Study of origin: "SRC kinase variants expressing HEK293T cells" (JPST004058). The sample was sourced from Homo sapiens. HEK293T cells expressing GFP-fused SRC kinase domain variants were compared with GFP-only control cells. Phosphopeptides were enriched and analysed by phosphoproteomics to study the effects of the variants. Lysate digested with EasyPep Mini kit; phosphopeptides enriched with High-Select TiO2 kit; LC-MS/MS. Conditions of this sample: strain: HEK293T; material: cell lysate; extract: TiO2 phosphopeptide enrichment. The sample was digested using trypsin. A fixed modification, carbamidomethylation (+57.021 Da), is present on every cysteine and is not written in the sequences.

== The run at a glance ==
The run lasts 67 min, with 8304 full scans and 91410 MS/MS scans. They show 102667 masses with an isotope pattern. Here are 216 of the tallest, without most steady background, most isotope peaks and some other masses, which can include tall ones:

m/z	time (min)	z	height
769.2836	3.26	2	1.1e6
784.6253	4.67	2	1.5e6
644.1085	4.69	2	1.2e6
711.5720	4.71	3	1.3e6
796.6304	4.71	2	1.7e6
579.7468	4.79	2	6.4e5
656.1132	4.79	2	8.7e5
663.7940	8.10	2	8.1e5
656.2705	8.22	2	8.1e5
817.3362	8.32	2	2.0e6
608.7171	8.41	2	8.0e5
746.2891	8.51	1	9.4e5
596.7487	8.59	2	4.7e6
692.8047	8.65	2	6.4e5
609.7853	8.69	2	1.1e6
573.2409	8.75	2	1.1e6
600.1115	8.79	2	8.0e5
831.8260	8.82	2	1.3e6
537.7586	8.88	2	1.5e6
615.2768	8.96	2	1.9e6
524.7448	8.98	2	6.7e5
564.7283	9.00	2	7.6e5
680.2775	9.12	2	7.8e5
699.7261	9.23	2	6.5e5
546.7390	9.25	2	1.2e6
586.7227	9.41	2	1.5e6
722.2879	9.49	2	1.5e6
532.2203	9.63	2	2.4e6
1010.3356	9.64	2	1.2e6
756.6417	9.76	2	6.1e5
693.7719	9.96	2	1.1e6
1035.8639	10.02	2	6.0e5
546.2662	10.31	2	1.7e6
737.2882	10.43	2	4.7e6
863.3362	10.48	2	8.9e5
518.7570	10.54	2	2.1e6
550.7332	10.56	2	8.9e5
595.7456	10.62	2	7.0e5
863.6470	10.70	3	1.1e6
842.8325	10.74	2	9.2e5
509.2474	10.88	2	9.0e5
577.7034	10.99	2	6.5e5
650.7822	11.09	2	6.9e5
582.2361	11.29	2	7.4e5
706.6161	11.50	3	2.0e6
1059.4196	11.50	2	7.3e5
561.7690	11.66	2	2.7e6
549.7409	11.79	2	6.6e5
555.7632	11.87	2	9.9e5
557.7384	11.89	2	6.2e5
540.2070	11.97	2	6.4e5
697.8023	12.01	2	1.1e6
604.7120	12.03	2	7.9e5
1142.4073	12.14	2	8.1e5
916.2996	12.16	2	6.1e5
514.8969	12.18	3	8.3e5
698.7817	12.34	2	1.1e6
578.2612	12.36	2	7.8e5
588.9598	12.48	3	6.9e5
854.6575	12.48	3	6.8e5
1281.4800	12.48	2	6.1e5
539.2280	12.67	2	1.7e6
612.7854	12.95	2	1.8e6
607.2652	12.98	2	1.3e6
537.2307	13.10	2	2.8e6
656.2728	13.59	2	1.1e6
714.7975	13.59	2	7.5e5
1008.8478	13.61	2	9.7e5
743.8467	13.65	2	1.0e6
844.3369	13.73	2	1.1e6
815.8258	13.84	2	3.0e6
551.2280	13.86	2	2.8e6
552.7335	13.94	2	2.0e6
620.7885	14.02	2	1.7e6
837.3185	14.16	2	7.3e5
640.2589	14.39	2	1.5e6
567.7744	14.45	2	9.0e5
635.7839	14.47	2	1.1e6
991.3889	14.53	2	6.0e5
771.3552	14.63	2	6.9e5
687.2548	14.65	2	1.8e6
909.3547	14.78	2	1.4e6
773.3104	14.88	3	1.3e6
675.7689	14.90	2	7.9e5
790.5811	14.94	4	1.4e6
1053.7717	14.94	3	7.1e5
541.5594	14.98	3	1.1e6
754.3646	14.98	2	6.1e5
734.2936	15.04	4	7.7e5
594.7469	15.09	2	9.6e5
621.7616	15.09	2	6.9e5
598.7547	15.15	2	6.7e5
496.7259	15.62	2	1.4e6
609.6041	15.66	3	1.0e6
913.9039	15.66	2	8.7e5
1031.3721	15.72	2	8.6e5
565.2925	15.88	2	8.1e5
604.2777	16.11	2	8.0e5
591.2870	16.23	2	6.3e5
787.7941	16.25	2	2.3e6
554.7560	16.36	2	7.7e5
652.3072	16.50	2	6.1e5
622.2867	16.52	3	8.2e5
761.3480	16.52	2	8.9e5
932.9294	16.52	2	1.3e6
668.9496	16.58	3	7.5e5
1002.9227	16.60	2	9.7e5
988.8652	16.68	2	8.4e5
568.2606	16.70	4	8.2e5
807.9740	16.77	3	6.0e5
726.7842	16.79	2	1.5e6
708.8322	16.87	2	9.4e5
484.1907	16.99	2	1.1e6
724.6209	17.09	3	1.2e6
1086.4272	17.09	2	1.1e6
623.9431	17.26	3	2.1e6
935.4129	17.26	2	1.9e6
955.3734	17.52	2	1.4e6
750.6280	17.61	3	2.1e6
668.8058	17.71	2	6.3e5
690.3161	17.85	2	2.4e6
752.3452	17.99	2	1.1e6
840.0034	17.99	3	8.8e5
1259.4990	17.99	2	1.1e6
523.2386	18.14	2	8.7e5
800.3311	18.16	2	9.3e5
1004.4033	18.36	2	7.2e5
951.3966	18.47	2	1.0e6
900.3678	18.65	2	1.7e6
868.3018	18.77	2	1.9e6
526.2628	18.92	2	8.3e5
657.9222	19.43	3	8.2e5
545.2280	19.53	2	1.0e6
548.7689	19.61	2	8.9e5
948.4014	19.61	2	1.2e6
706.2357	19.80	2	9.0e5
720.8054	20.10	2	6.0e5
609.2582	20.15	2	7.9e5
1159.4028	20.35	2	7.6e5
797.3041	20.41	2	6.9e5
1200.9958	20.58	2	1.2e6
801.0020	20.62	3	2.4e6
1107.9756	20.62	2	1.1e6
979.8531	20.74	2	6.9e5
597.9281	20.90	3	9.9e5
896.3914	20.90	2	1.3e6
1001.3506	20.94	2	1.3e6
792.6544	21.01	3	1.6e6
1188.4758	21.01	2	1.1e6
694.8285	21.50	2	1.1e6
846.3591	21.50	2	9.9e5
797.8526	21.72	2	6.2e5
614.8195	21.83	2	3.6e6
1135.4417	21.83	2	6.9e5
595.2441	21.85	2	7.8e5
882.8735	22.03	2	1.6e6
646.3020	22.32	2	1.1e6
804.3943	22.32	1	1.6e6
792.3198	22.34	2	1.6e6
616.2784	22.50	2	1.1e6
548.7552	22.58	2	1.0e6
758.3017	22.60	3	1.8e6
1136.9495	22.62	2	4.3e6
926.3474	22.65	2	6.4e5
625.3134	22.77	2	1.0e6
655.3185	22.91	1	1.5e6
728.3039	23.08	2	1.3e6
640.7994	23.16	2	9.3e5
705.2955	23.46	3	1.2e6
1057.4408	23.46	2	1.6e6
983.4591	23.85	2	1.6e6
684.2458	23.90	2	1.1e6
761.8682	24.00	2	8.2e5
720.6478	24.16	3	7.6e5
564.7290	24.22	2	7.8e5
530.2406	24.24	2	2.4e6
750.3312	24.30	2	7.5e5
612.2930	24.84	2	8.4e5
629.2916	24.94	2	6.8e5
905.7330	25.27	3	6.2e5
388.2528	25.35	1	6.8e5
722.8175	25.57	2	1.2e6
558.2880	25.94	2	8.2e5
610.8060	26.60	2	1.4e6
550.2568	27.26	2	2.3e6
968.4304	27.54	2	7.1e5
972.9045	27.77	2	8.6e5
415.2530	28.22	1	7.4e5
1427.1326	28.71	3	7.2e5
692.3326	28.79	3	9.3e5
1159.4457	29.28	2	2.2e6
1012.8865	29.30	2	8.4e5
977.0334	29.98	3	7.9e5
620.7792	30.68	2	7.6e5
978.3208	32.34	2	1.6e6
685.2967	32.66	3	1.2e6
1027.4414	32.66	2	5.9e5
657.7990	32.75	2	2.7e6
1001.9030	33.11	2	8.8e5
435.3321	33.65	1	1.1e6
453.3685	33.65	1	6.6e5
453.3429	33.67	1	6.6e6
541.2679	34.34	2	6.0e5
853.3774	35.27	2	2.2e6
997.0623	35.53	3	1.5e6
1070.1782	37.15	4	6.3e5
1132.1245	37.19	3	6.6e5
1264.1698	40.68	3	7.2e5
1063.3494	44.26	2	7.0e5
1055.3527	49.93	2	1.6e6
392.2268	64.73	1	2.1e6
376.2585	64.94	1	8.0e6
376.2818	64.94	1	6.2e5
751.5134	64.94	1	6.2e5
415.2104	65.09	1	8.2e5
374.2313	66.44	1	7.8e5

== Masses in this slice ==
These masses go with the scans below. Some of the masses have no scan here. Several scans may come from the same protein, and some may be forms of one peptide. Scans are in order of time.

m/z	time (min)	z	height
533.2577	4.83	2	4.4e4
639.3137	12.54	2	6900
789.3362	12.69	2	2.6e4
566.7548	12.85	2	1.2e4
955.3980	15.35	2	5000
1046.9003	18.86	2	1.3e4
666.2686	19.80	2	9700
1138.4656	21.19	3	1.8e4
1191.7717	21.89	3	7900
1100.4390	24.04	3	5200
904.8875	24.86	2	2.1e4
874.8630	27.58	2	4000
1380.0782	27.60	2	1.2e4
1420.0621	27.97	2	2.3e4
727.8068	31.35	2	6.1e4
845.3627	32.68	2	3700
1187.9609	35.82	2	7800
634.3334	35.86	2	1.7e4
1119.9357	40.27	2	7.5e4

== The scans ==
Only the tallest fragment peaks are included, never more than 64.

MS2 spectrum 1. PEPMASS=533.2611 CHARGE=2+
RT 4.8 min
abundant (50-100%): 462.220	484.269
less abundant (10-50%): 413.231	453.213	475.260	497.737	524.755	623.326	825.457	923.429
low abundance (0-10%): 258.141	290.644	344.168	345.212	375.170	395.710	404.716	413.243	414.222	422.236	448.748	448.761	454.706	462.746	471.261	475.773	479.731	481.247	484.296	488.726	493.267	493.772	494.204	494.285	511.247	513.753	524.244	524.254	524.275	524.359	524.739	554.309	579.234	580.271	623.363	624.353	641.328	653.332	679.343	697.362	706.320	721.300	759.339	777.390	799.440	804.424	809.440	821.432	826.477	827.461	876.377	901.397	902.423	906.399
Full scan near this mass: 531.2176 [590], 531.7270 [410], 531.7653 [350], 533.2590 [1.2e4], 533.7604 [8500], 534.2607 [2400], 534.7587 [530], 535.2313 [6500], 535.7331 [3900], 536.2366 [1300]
Putative peptide: AAPTRGS[Phospho]PTK
Estimated probability: 95%
Protein: ZZ-type zinc finger-containing protein 3 (ZZZ3, Q8IYH5)
Peak annotations:
p-H3PO4++: 484.269
y(8)++: 462.220
y(8)-H3PO4++: 413.231
y(8)-H3PO4+: 825.457
y(8)+: 923.429
y(8)-H2O++: 453.213
b(7)-H3PO4+: 623.326
y(9)++: 497.737
b(9)-H2O+: 901.397
y(9)-H3PO4++: 448.748
y(3)+: 345.212
b(9)-H3PO4+: 821.432
b(7)+: 721.300
p-H2O++: 524.254
y(8)-NH3+: 906.399
b(6)+: 554.309
p-NH3++: 524.739
y(4)-H2O+: 494.204

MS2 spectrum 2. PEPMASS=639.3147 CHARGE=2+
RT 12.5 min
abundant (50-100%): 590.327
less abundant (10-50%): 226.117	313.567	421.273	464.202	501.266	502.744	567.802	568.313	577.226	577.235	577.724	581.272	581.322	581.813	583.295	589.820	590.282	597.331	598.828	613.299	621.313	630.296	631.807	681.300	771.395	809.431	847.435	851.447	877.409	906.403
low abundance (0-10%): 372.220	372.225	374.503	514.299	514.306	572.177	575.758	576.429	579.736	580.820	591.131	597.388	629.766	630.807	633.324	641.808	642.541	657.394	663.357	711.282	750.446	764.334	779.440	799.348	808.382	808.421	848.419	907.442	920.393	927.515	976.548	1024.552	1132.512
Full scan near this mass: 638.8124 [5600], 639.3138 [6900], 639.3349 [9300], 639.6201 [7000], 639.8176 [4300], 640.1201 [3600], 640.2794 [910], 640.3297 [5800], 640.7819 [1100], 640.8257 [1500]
Putative peptide: KGSQLS[Phospho]PQPQK
Estimated probability: 90%
Protein: Alpha-protein kinase 3 (ALPK3, Q96L96)
Peak annotations:
p-H3PO4++: 590.327
y(5)+: 597.331
y(7)+: 877.409
b(8)+: 906.403
b(6)+: 681.300
b(5)+: 514.299
y(3)+: 372.225
y(10)-NH3+: 1132.512
y(6)+: 764.334
p-NH3++: 630.807
y(7)-H3PO4+: 779.440
b(8)-H3PO4+: 808.421

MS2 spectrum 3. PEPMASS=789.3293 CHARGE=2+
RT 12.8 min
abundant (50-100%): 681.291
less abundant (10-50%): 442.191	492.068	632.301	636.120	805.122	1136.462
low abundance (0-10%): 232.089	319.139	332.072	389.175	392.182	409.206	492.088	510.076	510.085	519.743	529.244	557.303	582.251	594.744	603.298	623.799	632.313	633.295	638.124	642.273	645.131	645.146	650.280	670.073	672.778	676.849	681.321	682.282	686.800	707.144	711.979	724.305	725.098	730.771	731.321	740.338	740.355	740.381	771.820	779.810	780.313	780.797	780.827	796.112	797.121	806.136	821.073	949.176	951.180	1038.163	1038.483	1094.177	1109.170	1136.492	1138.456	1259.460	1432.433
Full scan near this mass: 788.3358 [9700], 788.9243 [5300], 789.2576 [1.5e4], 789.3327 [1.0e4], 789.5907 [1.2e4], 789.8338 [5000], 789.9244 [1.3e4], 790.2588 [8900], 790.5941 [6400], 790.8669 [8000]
Putative peptide: SEPQPEEGS[Phospho]PAGGQK
Estimated probability: 90%
Protein: DNA (cytosine-5)-methyltransferase 3A (DNMT3A, Q9Y6K1)
Peak annotations:
y(13)++: 681.291
y(11)+: 1136.462
y(13)-H3PO4++: 632.301
b(4)+: 442.191
y(11)-H3PO4+: 1038.483
p-H3PO4++: 740.338
p-H2O++: 780.313
y(13)-NH3++: 672.778
y(6)+: 557.303
b(6)-H2O+: 650.280
y(11)-H3PO4++: 519.743
y(7)+: 724.305

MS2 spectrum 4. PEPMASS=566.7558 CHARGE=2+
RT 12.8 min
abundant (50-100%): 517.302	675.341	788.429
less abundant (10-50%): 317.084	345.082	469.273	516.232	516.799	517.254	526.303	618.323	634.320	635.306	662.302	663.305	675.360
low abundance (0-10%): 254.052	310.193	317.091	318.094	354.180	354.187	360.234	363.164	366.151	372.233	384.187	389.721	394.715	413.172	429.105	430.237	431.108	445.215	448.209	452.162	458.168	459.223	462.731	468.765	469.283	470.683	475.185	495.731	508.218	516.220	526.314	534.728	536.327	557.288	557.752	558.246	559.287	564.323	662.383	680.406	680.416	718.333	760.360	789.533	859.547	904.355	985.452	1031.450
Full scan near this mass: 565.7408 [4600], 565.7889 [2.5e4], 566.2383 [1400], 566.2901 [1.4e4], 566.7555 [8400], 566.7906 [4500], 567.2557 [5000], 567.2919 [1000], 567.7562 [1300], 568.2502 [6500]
Putative peptide: TY[Phospho]LGEEGKR
Estimated probability: 99%
Protein: N-terminal Xaa-Pro-Lys N-methyltransferase 1 (NTMT1, Q9BV86)
Peak annotations:
y(7)+: 788.429
y(6)+: 675.341
b(2)+: 345.082
y(8)++: 516.232
y(5)+: 618.323
p-H2O++: 557.752
y(3)+: 360.234
a(2)+: 317.091
b(3)+: 458.168
y(8)+: 1031.450
y(7)++: 394.715
p-NH3++: 558.246

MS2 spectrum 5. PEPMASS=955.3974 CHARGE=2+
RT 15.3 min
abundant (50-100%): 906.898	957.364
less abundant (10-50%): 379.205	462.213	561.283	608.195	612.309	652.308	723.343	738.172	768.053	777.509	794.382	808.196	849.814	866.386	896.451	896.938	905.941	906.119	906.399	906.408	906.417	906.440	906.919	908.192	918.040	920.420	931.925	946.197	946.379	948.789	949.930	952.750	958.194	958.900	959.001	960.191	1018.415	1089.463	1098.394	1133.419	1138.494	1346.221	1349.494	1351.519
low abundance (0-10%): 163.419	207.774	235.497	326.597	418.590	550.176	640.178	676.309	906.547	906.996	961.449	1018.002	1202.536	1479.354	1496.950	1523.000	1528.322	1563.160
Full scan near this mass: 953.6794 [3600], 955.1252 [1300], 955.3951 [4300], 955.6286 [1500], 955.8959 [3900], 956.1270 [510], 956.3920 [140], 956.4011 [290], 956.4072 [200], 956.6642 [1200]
Putative peptide: HLQESQAGS[Phospho]DTDVEEGK
Estimated probability: 95%
Protein: Mediator of DNA damage checkpoint protein 1 (MDC1, Q14676)
Peak annotations:
p-H3PO4++: 906.408
b(10)+: 1133.419
y(5)+: 561.283
y(10)-H2O+: 1098.394
b(12)+: 1349.494
y(4)+: 462.213
p-H2O++: 946.379
b(3)+: 379.205
y(11)-H3PO4+: 1089.463
b(7)+: 794.382
b(9)+: 1018.415
b(9)-H3PO4+: 920.420
b(6)+: 723.343
y(6)+: 676.309

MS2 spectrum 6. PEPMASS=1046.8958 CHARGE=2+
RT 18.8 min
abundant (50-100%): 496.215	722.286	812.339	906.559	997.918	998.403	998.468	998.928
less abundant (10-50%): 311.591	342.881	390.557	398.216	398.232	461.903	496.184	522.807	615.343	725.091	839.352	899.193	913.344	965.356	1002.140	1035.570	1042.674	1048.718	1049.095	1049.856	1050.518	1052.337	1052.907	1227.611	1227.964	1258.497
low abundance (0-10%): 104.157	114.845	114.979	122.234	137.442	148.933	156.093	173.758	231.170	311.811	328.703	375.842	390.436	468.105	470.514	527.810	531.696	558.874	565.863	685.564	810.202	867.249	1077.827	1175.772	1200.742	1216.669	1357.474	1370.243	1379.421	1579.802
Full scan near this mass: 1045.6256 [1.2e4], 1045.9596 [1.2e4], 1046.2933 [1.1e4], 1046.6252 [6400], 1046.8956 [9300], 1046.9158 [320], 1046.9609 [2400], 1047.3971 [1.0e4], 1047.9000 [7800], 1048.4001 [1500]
Putative peptide: T[Phospho]RGTPEDGACEGS[Phospho]PLEEK
Estimated probability: 55%
Lower-ranked matches: TRGT[Phospho]PEDGACEGS[Phospho]PLEEK [35%]
The fragments leave the site open.
Protein: RNA-binding protein 20 (RBM20, Q5T481)
Peak annotations for the first candidate:
b(6)+: 722.286
p-H3PO4++: 997.918
b(4)-H3PO4+: 398.216
b(9)+: 965.356
y(7)+: 839.352
y(5)+: 615.343
b(4)+: 496.184

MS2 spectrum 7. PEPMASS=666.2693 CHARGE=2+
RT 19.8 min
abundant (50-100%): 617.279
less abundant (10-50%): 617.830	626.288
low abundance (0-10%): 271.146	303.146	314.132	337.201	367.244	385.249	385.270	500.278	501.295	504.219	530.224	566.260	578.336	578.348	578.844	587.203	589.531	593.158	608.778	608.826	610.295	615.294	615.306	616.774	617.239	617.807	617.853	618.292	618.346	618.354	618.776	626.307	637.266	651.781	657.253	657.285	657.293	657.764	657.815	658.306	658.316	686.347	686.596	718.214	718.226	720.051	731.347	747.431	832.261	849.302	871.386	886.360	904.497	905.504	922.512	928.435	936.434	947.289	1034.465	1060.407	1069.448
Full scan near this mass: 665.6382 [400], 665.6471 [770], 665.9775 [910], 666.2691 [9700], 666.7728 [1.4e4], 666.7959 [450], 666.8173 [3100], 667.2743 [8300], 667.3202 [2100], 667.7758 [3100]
Putative peptide: RYDS[Phospho]DDDLPR
Estimated probability: 85%
Protein: Integral membrane protein GPR137C (GPR137C, Q8N3F9)
Peak annotations:
p-H3PO4++: 617.279
b(7)-H3PO4+: 849.302
b(6)+: 832.261
y(3)+: 385.249
b(9)-H3PO4++: 530.224
b(7)+: 947.289
b(2)-NH3+: 303.146
y(3)-H2O+: 367.244
y(4)+: 500.278
p-NH3++: 657.764
p-H2O++: 657.253
y(5)+: 615.306
b(4)-H3PO4+: 504.219

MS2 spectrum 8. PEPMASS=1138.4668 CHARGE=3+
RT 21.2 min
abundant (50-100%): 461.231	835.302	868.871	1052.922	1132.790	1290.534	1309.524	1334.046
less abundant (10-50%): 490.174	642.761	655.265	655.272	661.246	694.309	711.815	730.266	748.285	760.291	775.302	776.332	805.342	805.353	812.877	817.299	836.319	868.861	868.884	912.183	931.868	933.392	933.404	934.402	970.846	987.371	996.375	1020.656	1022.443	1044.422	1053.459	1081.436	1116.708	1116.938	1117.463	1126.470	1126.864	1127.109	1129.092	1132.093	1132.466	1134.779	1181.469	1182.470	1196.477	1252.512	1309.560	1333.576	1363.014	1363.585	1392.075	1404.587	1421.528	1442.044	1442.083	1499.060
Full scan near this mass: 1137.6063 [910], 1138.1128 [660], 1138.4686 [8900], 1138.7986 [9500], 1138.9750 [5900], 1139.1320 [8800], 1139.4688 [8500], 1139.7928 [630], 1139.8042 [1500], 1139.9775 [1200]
Putative peptide: EGGGDSSASSPTEEEQEQGEIGACSDEGTAQEGK
Estimated probability: 90%
Protein: MARCKS-related protein (MARCKSL1, P49006)
Peak annotations:
b(10)+: 835.302
y(20)-H2O++: 1052.922
p-NH3+++: 1132.790
y(13)+: 1309.524
y(17)++: 868.871
y(4)+: 461.231
y(21)++: 1126.470
y(22)-NH3++: 1182.470
y(15)++: 776.332
y(21)-H2O++: 1117.463
b(9)+: 748.285
y(9)+: 934.402
y(13)++: 655.272
y(12)+: 1252.512
y(18)++: 933.392
p-H2O+++: 1132.466
b(8)+: 661.246
b(10)-H2O+: 817.299
y(14)++: 711.815
y(14)-H2O+: 1404.587
b(9)-H2O+: 730.266
y(25)++: 1333.576
y(11)+: 1181.469

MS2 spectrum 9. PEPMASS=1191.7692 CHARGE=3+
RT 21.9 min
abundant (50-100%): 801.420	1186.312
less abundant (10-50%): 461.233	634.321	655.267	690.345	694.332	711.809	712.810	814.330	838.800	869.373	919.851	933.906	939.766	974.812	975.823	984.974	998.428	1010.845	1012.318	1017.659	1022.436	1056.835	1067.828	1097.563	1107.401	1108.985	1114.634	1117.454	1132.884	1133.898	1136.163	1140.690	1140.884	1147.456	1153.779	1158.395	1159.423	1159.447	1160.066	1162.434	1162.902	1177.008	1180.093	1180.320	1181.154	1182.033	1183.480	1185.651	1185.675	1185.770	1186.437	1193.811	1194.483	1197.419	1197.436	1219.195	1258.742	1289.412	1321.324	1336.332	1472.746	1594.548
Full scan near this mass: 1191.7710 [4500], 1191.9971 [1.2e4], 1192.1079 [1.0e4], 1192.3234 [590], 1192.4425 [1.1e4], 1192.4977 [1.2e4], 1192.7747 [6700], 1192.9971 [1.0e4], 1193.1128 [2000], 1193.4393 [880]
Putative peptide: EGGGDSSASS[Phospho]PTEEEQEQGEIGACS[Phospho]DEGTAQEGK
Estimated probability: 25%
Lower-ranked matches: EGGGDSS[Phospho]ASSPTEEEQEQGEIGACS[Phospho]DEGTAQEGK [10%]; EGGGDSSAS[Phospho]SPTEEEQEQGEIGACS[Phospho]DEGTAQEGK [10%]; EGGGDS[Phospho]SASSPTEEEQEQGEIGACS[Phospho]DEGTAQEGK [10%]
The fragments leave the site open.
Protein: MARCKS-related protein (MARCKSL1, P49006), if the peptide is right
Peak annotations for the first candidate:
y(21)-H3PO4++: 1117.454
y(7)+: 690.345
y(4)+: 461.233
p-H2O+++: 1185.770
b(11)+: 1012.318

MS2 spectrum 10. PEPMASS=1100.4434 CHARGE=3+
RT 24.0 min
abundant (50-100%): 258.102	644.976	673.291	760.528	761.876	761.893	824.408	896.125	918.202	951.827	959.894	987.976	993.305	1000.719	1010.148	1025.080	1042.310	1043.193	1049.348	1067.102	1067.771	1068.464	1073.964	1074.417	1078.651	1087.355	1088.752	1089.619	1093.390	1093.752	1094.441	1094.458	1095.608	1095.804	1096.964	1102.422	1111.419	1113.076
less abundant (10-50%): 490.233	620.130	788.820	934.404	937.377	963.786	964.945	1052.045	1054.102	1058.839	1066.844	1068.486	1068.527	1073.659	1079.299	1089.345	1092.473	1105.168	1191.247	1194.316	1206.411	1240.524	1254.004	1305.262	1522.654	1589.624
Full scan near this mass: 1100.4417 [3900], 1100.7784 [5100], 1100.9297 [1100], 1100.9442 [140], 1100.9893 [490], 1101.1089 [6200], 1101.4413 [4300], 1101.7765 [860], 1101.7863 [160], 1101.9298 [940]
Putative peptide: unassigned

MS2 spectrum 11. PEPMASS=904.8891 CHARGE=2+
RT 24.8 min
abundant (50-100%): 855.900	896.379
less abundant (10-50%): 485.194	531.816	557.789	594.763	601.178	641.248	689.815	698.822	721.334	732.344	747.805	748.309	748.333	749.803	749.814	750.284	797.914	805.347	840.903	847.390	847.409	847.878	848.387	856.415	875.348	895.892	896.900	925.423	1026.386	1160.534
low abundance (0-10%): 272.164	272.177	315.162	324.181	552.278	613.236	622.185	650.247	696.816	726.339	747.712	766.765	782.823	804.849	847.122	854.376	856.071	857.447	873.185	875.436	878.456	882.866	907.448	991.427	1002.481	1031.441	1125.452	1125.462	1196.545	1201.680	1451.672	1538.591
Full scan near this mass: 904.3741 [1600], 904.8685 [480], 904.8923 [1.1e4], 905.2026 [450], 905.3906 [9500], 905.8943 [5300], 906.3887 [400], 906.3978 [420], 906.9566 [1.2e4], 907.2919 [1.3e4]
Putative peptide: NSLPAS[Phospho]PAHQLSSS[Phospho]PR
Estimated probability: 65%
Lower-ranked matches: NSLPAS[Phospho]PAHQLSS[Phospho]SPR [10%]; NSLPAS[Phospho]PAHQLS[Phospho]SSPR [10%]
The fragments leave the site open.
Protein: Histone-lysine N-methyltransferase, H3 lysine-79 specific (DOT1L, Q8TEK3)
Peak annotations for the first candidate:
p-H3PO4++: 855.900
p-NH3++: 896.379
y(13)++: 747.805
y(13)-H3PO4++: 698.822
p-H2O++: 895.892
y(15)++: 847.878
b(11)+: 1196.545
b(6)-H3PO4+: 552.278
b(3)+: 315.162
b(6)+: 650.247
y(5)+: 613.236
y(8)+: 991.427
y(7)+: 854.376

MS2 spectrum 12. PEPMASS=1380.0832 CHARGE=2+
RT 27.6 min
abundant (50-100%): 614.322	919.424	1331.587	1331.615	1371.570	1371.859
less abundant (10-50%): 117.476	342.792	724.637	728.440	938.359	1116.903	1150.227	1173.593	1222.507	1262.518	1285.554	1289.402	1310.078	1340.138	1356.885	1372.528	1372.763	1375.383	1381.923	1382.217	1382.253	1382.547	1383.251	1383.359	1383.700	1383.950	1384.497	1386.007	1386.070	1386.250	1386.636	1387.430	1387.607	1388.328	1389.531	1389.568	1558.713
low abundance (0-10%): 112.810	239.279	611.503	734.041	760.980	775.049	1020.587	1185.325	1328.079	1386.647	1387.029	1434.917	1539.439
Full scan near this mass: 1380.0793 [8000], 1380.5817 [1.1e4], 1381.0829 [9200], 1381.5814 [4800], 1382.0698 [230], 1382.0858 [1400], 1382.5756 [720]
Putative peptide: SQTTTERDS[Phospho]DTDVEEEELPVENR
Estimated probability: 30%
Lower-ranked matches: S[Phospho]QTTTERDSDTDVEEEELPVENR [25%]
The fragments leave the site open.
Protein: Mediator of DNA damage checkpoint protein 1 (MDC1, Q14676), if the peptide is right
Peak annotations for the first candidate:
b(8)+: 919.424
y(5)+: 614.322
p-NH3++: 1371.570
y(13)+: 1558.713

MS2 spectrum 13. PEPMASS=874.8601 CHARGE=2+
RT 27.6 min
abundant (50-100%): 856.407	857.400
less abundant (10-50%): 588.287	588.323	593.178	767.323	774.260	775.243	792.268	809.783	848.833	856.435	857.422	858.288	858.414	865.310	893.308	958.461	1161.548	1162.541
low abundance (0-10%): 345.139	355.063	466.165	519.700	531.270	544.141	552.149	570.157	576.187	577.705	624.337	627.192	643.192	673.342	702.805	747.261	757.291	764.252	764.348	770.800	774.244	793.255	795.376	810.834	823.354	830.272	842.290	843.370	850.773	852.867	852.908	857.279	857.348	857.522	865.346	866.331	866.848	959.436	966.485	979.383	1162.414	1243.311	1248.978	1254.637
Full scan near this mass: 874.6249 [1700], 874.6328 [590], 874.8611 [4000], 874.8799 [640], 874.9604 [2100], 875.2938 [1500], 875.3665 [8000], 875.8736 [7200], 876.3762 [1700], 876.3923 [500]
Putative peptide: ESQY[Phospho]GFTPGNGQMPR
Estimated probability: 90%
Protein: UDP-N-acetylglucosamine transferase subunit ALG13 (ALG13, Q9NP73)
Peak annotations:
y(8)+: 856.407
b(7)+: 893.308
y(5)+: 588.287
a(7)+: 865.310
y(11)+: 1161.548
b(6)+: 792.268
b(6)-NH3+: 775.243
y(12)++: 702.805
b(6)-H2O+: 774.244
p-NH3++: 866.331
b(3)+: 345.139
y(4)+: 531.270
internal QY[Phospho]GF: 576.187
b(4)-H2O+: 570.157
b(5)-H2O+: 627.192

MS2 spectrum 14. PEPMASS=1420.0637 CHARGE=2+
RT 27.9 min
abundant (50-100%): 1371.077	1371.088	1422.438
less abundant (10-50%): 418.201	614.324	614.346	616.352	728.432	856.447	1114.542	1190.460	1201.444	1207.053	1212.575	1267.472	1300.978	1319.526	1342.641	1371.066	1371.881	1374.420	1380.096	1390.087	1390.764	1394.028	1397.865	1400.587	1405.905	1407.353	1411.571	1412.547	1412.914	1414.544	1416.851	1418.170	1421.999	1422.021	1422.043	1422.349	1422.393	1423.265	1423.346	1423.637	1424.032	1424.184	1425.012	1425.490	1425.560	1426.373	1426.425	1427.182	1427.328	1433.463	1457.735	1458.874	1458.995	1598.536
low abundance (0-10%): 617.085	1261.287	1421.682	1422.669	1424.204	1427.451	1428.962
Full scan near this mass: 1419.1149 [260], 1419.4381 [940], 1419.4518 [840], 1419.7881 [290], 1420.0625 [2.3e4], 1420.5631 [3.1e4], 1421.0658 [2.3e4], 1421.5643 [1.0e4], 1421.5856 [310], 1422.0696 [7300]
Putative peptide: S[Phospho]QTTTERDSDT[Phospho]DVEEEELPVENR
Estimated probability: 45%
Lower-ranked matches: SQTTTERDS[Phospho]DT[Phospho]DVEEEELPVENR [15%]; SQT[Phospho]TTERDSDT[Phospho]DVEEEELPVENR [5%]; SQTTT[Phospho]ERDSDT[Phospho]DVEEEELPVENR [5%]
The fragments leave the site open.
Protein: Mediator of DNA damage checkpoint protein 1 (MDC1, Q14676), if the peptide is right
Peak annotations for the first candidate:
p-H3PO4++: 1371.077
y(3)+: 418.201
y(5)+: 614.324
y(9)+: 1114.542
p-NH3++: 1411.571
y(11)+: 1342.641
b(21)-NH3++: 1267.472
y(7)+: 856.447
b(10)+: 1201.444

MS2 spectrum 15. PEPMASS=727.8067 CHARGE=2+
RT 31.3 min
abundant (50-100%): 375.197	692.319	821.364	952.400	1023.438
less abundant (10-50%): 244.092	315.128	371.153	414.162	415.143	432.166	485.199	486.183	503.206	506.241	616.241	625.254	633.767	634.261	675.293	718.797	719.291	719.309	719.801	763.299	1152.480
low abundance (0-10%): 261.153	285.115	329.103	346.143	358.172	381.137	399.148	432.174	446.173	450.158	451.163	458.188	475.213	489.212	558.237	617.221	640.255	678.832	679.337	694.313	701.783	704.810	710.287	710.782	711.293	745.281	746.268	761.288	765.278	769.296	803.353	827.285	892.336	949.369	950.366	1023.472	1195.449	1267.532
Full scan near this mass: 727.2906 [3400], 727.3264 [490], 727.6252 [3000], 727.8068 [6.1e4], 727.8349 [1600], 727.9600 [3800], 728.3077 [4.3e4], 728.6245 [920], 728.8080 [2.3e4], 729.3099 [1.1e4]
Putative peptide: STNEAMEWMNNK
Estimated probability: 99%
Protein: Heat shock 70 kDa protein 4 (HSPA4, P34932)
Peak annotations:
y(5)+: 692.319
y(8)+: 1023.438
y(7)+: 952.400
y(6)+: 821.364
y(3)+: 375.197
b(7)+: 763.299
y(4)+: 506.241
b(5)+: 503.206
y(10)++: 633.767
b(5)-H2O+: 485.199
b(6)+: 634.261
y(9)+: 1152.480
p-NH3++: 719.291
b(5)-NH3+: 486.183
b(6)-H2O+: 616.241
y(5)-NH3+: 675.293
internal NE: 244.092
internal NEA: 315.128
b(4)-NH3+: 415.143
p-H2O++: 718.797
y(10)-NH3++: 625.254
b(4)-H2O+: 414.162
b(3)-H2O+: 285.115
b(4)+: 432.174
b(7)-H2O+: 745.281
a(5)+: 475.213
b(7)-NH3+: 746.268
y(3)-NH3+: 358.172
y(2)+: 261.153
b(8)+ isotope: 950.366
b(6)-NH3+: 617.221
internal NEAM: 446.173
b(8)+: 949.369
y(6)-H2O+: 803.353
y(4)-NH3+: 489.212

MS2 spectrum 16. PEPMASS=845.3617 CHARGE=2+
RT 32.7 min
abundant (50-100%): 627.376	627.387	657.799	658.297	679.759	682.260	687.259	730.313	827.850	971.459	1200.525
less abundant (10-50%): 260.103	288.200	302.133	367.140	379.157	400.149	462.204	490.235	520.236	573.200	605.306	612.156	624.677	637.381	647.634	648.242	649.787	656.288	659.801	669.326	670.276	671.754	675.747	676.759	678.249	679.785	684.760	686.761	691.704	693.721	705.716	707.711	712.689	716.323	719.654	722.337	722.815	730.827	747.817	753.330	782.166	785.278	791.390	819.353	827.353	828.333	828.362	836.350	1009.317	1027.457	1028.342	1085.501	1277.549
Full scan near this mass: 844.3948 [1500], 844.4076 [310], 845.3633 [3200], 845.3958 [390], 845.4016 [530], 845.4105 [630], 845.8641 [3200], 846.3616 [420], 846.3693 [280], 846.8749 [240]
Putative peptide: TEMQDNTY[Phospho]PEILR
Estimated probability: 95%
Lower-ranked matches: TEMQDNT[Phospho]YPEILR [5%]
The fragments leave the site open.
Protein: ATP-dependent RNA helicase DHX15 (DHX15, O43143)
Peak annotations for the first candidate:
y(11)++: 730.313
y(5)+: 627.387
y(7)+: 971.459
y(9)+: 1200.525
p-H2O++: 836.350
y(8)+: 1085.501
y(10)-NH3++: 656.288
y(2)+: 288.200

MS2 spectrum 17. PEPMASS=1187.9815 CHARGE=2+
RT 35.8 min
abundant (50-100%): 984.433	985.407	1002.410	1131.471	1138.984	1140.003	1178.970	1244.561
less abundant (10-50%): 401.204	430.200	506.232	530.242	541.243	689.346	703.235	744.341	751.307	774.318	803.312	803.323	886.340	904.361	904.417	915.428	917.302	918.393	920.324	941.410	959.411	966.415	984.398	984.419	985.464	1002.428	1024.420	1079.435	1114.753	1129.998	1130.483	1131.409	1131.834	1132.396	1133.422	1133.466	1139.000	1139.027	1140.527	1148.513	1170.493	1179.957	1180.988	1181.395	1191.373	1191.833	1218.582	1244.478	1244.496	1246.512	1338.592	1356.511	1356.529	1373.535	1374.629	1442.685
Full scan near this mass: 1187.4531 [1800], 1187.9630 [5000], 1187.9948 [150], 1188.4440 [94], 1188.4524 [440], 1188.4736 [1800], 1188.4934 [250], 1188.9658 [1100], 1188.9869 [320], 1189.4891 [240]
Putative peptide: AEEVEDETVELDVS[Phospho]DEEMAR
Estimated probability: 90%
Protein: M-phase phosphoprotein 6 (MPHOSPH6, Q99547)
Peak annotations:
p-H3PO4++: 1138.984
b(11)+: 1244.561
p-H2O++: 1178.970
b(10)+: 1131.471
y(10)+: 1244.478
b(9)+: 1002.428
y(8)-H3PO4+: 918.393
y(7)+: 917.302
b(9)-H2O+: 984.419
y(18)-NH3++: 1079.435
y(4)+: 506.232
y(11)+: 1373.535
y(11)-NH3+: 1356.511
y(12)-H3PO4+: 1374.629
y(9)+: 1131.409

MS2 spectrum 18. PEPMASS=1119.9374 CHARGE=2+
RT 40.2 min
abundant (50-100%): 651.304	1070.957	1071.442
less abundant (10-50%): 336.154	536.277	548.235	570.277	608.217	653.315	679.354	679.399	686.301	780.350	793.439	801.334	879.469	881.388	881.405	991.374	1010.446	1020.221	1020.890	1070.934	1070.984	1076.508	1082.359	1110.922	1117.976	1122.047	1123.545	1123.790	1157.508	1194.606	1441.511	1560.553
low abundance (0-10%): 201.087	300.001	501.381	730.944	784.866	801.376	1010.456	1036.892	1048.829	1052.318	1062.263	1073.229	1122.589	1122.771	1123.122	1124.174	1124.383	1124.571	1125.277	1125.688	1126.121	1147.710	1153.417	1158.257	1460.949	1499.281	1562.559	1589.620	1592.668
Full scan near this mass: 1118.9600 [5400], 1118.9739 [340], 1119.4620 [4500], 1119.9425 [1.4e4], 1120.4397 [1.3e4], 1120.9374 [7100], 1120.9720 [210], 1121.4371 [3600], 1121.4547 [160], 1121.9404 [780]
Putative peptide: T[Phospho]PEELDDSDFETEDFDVR
Estimated probability: 80%
Lower-ranked matches: TPEELDDS[Phospho]DFETEDFDVR [10%]
The fragments leave the site open.
Protein: Catenin alpha-1 (CTNNA1, P35221)
Peak annotations for the first candidate:
y(5)+: 651.304
b(9)+: 1082.359
y(4)+: 536.277
p-H2O++: 1110.922
p-H3PO4++: 1070.934
y(8)+: 1010.446
y(7)+: 881.405
y(6)+: 780.350
b(12)-H2O+: 1441.511
y(9)+: 1157.508
y(13)+: 1589.620

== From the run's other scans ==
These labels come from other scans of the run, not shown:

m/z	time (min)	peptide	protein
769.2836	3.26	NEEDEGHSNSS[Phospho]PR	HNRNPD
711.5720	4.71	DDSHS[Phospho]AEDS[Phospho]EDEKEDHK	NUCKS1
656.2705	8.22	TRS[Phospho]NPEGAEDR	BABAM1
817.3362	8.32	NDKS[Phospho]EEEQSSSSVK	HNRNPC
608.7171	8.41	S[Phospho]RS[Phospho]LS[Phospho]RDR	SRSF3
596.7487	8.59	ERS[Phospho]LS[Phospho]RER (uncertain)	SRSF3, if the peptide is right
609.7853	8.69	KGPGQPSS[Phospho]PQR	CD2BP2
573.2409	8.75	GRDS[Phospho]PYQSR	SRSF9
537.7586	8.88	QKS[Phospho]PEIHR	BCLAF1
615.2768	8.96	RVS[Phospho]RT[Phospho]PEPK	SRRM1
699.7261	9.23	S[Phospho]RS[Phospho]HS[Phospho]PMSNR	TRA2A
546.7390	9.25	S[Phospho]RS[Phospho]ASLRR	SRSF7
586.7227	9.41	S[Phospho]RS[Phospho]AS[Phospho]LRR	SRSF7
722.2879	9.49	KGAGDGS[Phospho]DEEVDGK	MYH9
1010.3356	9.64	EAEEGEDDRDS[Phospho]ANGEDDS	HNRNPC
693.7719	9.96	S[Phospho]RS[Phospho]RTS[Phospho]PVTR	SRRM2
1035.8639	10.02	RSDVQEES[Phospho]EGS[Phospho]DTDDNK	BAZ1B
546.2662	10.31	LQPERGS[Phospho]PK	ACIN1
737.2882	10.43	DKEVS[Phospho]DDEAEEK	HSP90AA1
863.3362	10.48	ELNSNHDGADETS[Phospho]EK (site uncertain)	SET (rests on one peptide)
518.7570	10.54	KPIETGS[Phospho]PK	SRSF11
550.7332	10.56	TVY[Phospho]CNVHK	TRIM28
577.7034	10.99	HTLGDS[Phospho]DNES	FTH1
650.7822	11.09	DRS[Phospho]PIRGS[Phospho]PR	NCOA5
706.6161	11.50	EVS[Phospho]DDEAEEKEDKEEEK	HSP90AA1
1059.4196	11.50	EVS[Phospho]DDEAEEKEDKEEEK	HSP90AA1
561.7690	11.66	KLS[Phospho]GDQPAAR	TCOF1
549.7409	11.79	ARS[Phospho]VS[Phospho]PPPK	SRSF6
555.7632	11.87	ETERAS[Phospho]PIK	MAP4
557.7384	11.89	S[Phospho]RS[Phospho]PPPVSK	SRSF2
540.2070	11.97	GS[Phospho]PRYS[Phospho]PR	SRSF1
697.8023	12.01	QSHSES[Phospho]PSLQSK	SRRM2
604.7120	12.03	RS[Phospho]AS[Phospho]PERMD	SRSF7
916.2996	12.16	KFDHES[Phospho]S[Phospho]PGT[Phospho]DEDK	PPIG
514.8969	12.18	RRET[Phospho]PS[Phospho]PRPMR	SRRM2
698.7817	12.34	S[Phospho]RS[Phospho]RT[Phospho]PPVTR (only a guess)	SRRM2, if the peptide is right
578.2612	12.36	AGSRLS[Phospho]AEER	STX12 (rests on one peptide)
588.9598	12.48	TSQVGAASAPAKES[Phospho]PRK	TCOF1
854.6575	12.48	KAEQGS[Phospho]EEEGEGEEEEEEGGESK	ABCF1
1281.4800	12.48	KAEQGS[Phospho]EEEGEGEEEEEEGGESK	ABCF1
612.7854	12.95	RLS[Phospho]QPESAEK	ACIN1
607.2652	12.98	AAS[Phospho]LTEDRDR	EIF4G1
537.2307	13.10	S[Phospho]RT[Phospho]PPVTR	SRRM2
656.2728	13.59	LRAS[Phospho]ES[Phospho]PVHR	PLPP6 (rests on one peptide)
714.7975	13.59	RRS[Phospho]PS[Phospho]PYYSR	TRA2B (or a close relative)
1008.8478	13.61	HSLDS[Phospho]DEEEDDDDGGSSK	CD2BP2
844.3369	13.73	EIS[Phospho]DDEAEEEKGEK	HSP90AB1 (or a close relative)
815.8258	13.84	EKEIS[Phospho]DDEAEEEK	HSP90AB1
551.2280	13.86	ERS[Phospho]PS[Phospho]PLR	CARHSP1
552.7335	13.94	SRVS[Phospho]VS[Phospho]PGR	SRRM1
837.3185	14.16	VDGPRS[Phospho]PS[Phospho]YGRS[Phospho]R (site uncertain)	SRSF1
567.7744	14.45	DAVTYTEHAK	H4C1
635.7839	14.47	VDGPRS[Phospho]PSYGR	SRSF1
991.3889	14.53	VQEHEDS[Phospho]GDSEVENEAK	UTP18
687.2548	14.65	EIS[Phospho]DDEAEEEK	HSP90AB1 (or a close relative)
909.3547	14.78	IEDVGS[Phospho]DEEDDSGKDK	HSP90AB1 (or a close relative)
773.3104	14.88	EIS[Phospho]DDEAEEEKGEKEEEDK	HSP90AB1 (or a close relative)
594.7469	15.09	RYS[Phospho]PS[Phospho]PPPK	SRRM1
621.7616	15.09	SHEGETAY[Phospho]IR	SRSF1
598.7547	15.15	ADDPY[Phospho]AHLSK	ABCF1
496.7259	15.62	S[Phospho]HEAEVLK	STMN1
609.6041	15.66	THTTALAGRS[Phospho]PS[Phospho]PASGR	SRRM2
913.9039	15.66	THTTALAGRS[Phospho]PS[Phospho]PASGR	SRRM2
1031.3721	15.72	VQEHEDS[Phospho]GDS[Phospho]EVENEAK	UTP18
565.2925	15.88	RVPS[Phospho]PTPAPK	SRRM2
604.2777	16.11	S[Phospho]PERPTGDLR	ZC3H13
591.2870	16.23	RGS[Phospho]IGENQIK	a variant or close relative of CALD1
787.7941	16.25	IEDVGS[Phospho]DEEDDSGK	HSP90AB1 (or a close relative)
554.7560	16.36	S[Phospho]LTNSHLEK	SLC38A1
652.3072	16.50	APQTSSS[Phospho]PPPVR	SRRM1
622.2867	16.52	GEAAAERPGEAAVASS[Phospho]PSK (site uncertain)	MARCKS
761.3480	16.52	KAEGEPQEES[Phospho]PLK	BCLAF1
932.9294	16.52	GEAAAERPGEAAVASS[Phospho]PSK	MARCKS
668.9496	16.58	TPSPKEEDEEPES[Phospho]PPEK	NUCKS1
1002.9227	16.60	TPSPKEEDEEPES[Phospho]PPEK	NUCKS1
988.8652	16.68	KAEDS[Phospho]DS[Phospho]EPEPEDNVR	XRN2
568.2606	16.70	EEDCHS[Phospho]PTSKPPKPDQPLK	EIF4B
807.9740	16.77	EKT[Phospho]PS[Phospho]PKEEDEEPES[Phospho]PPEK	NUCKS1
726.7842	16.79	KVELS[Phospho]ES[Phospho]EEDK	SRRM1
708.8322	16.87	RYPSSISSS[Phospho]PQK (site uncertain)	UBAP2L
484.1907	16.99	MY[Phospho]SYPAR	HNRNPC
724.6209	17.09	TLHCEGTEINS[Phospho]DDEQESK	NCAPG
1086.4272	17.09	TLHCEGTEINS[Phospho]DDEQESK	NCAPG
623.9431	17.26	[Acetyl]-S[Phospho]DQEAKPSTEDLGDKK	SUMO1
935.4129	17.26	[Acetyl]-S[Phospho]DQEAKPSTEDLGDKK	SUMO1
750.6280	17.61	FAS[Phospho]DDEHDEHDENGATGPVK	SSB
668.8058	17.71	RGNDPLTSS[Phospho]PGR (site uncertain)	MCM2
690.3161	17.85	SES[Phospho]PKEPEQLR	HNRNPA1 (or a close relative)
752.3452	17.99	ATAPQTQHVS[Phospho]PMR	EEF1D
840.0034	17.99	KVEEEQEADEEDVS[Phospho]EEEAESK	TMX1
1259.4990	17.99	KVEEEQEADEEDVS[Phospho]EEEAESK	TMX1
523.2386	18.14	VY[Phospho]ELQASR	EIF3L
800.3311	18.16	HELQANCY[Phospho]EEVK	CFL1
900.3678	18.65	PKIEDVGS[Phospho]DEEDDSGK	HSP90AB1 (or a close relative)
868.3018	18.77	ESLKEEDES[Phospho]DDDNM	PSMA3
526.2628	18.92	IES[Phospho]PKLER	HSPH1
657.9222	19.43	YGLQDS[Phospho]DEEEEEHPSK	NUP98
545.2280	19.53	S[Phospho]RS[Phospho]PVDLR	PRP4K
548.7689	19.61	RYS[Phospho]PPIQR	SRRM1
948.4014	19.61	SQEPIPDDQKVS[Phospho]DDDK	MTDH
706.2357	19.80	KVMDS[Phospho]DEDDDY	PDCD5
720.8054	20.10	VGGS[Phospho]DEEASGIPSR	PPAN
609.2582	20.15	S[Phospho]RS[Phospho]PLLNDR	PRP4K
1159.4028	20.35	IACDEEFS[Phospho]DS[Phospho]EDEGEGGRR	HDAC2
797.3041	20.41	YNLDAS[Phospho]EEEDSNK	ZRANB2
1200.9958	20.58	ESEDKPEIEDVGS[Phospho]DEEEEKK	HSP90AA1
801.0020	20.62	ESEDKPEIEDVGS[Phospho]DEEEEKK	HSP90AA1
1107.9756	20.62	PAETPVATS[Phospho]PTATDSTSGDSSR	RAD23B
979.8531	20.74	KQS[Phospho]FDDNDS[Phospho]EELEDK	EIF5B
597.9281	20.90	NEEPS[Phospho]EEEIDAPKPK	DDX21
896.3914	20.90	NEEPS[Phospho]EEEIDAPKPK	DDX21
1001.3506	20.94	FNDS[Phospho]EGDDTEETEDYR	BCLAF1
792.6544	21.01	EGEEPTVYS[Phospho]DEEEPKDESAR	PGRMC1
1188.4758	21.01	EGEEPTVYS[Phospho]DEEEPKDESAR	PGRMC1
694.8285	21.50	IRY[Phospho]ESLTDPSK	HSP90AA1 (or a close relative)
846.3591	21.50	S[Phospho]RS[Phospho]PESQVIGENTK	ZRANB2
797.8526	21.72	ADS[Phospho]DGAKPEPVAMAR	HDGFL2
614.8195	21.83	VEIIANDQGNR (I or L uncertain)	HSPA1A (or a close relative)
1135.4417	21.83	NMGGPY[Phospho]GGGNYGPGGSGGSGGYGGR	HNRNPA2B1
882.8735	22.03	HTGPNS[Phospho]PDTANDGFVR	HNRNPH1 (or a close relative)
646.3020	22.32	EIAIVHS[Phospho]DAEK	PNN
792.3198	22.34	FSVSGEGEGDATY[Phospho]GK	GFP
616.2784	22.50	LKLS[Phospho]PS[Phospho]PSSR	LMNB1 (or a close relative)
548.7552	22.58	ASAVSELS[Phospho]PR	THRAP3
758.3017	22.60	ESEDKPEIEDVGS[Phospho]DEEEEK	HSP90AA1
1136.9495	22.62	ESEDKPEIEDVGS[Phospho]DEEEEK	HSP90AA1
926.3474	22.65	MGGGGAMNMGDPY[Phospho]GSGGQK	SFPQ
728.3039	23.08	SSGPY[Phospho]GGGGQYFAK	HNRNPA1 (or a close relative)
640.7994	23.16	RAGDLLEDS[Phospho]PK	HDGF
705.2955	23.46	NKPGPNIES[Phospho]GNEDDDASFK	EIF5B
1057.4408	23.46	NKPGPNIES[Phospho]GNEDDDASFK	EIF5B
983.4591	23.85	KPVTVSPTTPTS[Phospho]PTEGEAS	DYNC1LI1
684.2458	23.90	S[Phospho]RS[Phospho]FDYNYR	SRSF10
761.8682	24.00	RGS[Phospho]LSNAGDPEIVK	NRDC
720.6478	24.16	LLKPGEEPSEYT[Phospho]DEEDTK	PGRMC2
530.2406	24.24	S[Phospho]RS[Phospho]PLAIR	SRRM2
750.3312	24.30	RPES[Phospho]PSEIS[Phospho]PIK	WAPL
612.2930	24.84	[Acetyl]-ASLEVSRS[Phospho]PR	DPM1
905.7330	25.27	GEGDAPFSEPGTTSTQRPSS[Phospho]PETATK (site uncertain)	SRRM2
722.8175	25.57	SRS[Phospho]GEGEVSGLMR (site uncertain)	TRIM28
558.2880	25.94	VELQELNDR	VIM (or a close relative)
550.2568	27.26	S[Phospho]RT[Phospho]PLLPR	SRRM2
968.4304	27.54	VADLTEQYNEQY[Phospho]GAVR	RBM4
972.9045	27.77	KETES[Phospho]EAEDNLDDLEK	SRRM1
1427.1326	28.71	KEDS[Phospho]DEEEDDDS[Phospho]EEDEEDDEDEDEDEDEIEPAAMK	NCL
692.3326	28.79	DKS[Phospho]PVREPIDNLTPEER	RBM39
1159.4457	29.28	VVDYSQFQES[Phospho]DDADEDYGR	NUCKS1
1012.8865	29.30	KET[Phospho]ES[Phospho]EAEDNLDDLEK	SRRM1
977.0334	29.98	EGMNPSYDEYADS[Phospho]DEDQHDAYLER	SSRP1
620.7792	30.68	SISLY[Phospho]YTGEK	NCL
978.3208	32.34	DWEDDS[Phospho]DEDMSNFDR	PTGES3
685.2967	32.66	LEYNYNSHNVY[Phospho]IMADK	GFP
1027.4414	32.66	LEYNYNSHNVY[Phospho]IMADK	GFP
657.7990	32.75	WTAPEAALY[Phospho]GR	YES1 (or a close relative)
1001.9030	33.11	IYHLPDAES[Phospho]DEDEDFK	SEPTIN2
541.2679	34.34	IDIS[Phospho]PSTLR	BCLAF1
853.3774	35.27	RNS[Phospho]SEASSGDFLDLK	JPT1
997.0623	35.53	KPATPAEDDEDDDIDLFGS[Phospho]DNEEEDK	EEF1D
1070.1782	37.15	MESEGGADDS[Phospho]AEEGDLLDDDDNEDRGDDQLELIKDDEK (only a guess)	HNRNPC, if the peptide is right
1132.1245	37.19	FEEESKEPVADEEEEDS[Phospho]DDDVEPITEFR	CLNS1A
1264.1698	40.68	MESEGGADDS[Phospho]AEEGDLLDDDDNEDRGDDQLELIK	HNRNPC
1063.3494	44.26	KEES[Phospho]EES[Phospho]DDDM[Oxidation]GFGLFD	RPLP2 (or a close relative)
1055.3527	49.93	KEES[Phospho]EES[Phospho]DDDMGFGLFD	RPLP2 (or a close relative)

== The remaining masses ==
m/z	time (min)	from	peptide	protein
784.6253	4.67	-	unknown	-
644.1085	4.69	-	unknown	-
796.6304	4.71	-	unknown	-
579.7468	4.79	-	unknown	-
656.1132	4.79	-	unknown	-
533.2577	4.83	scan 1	AAPTRGS[Phospho]PTK	ZZZ3
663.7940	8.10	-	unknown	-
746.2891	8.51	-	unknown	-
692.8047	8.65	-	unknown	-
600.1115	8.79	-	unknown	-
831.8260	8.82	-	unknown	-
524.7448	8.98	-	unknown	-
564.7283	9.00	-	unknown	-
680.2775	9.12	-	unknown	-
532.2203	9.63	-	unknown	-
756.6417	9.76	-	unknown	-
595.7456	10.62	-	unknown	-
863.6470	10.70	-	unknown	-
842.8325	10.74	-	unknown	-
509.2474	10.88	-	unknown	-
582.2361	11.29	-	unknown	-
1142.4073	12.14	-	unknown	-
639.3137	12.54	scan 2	KGSQLS[Phospho]PQPQK	ALPK3
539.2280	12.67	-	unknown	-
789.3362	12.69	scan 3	SEPQPEEGS[Phospho]PAGGQK	DNMT3A
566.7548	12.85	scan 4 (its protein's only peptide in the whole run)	TY[Phospho]LGEEGKR	NTMT1 (rests on one peptide)
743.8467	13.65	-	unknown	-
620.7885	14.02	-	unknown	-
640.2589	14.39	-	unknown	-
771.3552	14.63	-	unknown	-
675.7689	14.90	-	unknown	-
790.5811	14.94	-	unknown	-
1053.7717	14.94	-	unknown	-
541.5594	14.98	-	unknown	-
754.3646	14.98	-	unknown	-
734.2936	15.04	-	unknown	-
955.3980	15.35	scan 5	HLQESQAGS[Phospho]DTDVEEGK	MDC1
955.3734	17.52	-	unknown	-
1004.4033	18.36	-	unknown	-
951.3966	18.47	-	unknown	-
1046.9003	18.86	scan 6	T[Phospho]RGTPEDGACEGS[Phospho]PLEEK (site uncertain)	RBM20
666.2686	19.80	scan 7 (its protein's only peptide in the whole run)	RYDS[Phospho]DDDLPR	GPR137C (rests on one peptide)
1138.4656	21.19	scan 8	EGGGDSSASSPTEEEQEQGEIGACSDEGTAQEGK	MARCKSL1
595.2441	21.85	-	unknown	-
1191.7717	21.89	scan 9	EGGGDSSASS[Phospho]PTEEEQEQGEIGACS[Phospho]DEGTAQEGK (only a guess)	MARCKSL1, if the peptide is right
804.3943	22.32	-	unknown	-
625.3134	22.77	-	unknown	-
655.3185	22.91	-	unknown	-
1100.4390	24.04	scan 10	unknown	-
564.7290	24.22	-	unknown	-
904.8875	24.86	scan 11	NSLPAS[Phospho]PAHQLSSS[Phospho]PR (site uncertain)	DOT1L
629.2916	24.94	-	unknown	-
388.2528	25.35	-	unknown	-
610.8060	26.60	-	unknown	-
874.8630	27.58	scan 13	ESQY[Phospho]GFTPGNGQMPR	ALG13
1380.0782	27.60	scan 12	SQTTTERDS[Phospho]DTDVEEEELPVENR (only a guess)	MDC1, if the peptide is right
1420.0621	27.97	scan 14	S[Phospho]QTTTERDSDT[Phospho]DVEEEELPVENR (only a guess)	MDC1, if the peptide is right
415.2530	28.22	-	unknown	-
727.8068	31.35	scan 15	STNEAMEWMNNK	HSPA4
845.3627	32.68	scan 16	TEMQDNTY[Phospho]PEILR (site uncertain)	DHX15
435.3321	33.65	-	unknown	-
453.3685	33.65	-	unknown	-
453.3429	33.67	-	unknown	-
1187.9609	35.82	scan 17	AEEVEDETVELDVS[Phospho]DEEMAR	MPHOSPH6
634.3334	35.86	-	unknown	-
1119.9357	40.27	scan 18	T[Phospho]PEELDDSDFETEDFDVR (site uncertain)	CTNNA1
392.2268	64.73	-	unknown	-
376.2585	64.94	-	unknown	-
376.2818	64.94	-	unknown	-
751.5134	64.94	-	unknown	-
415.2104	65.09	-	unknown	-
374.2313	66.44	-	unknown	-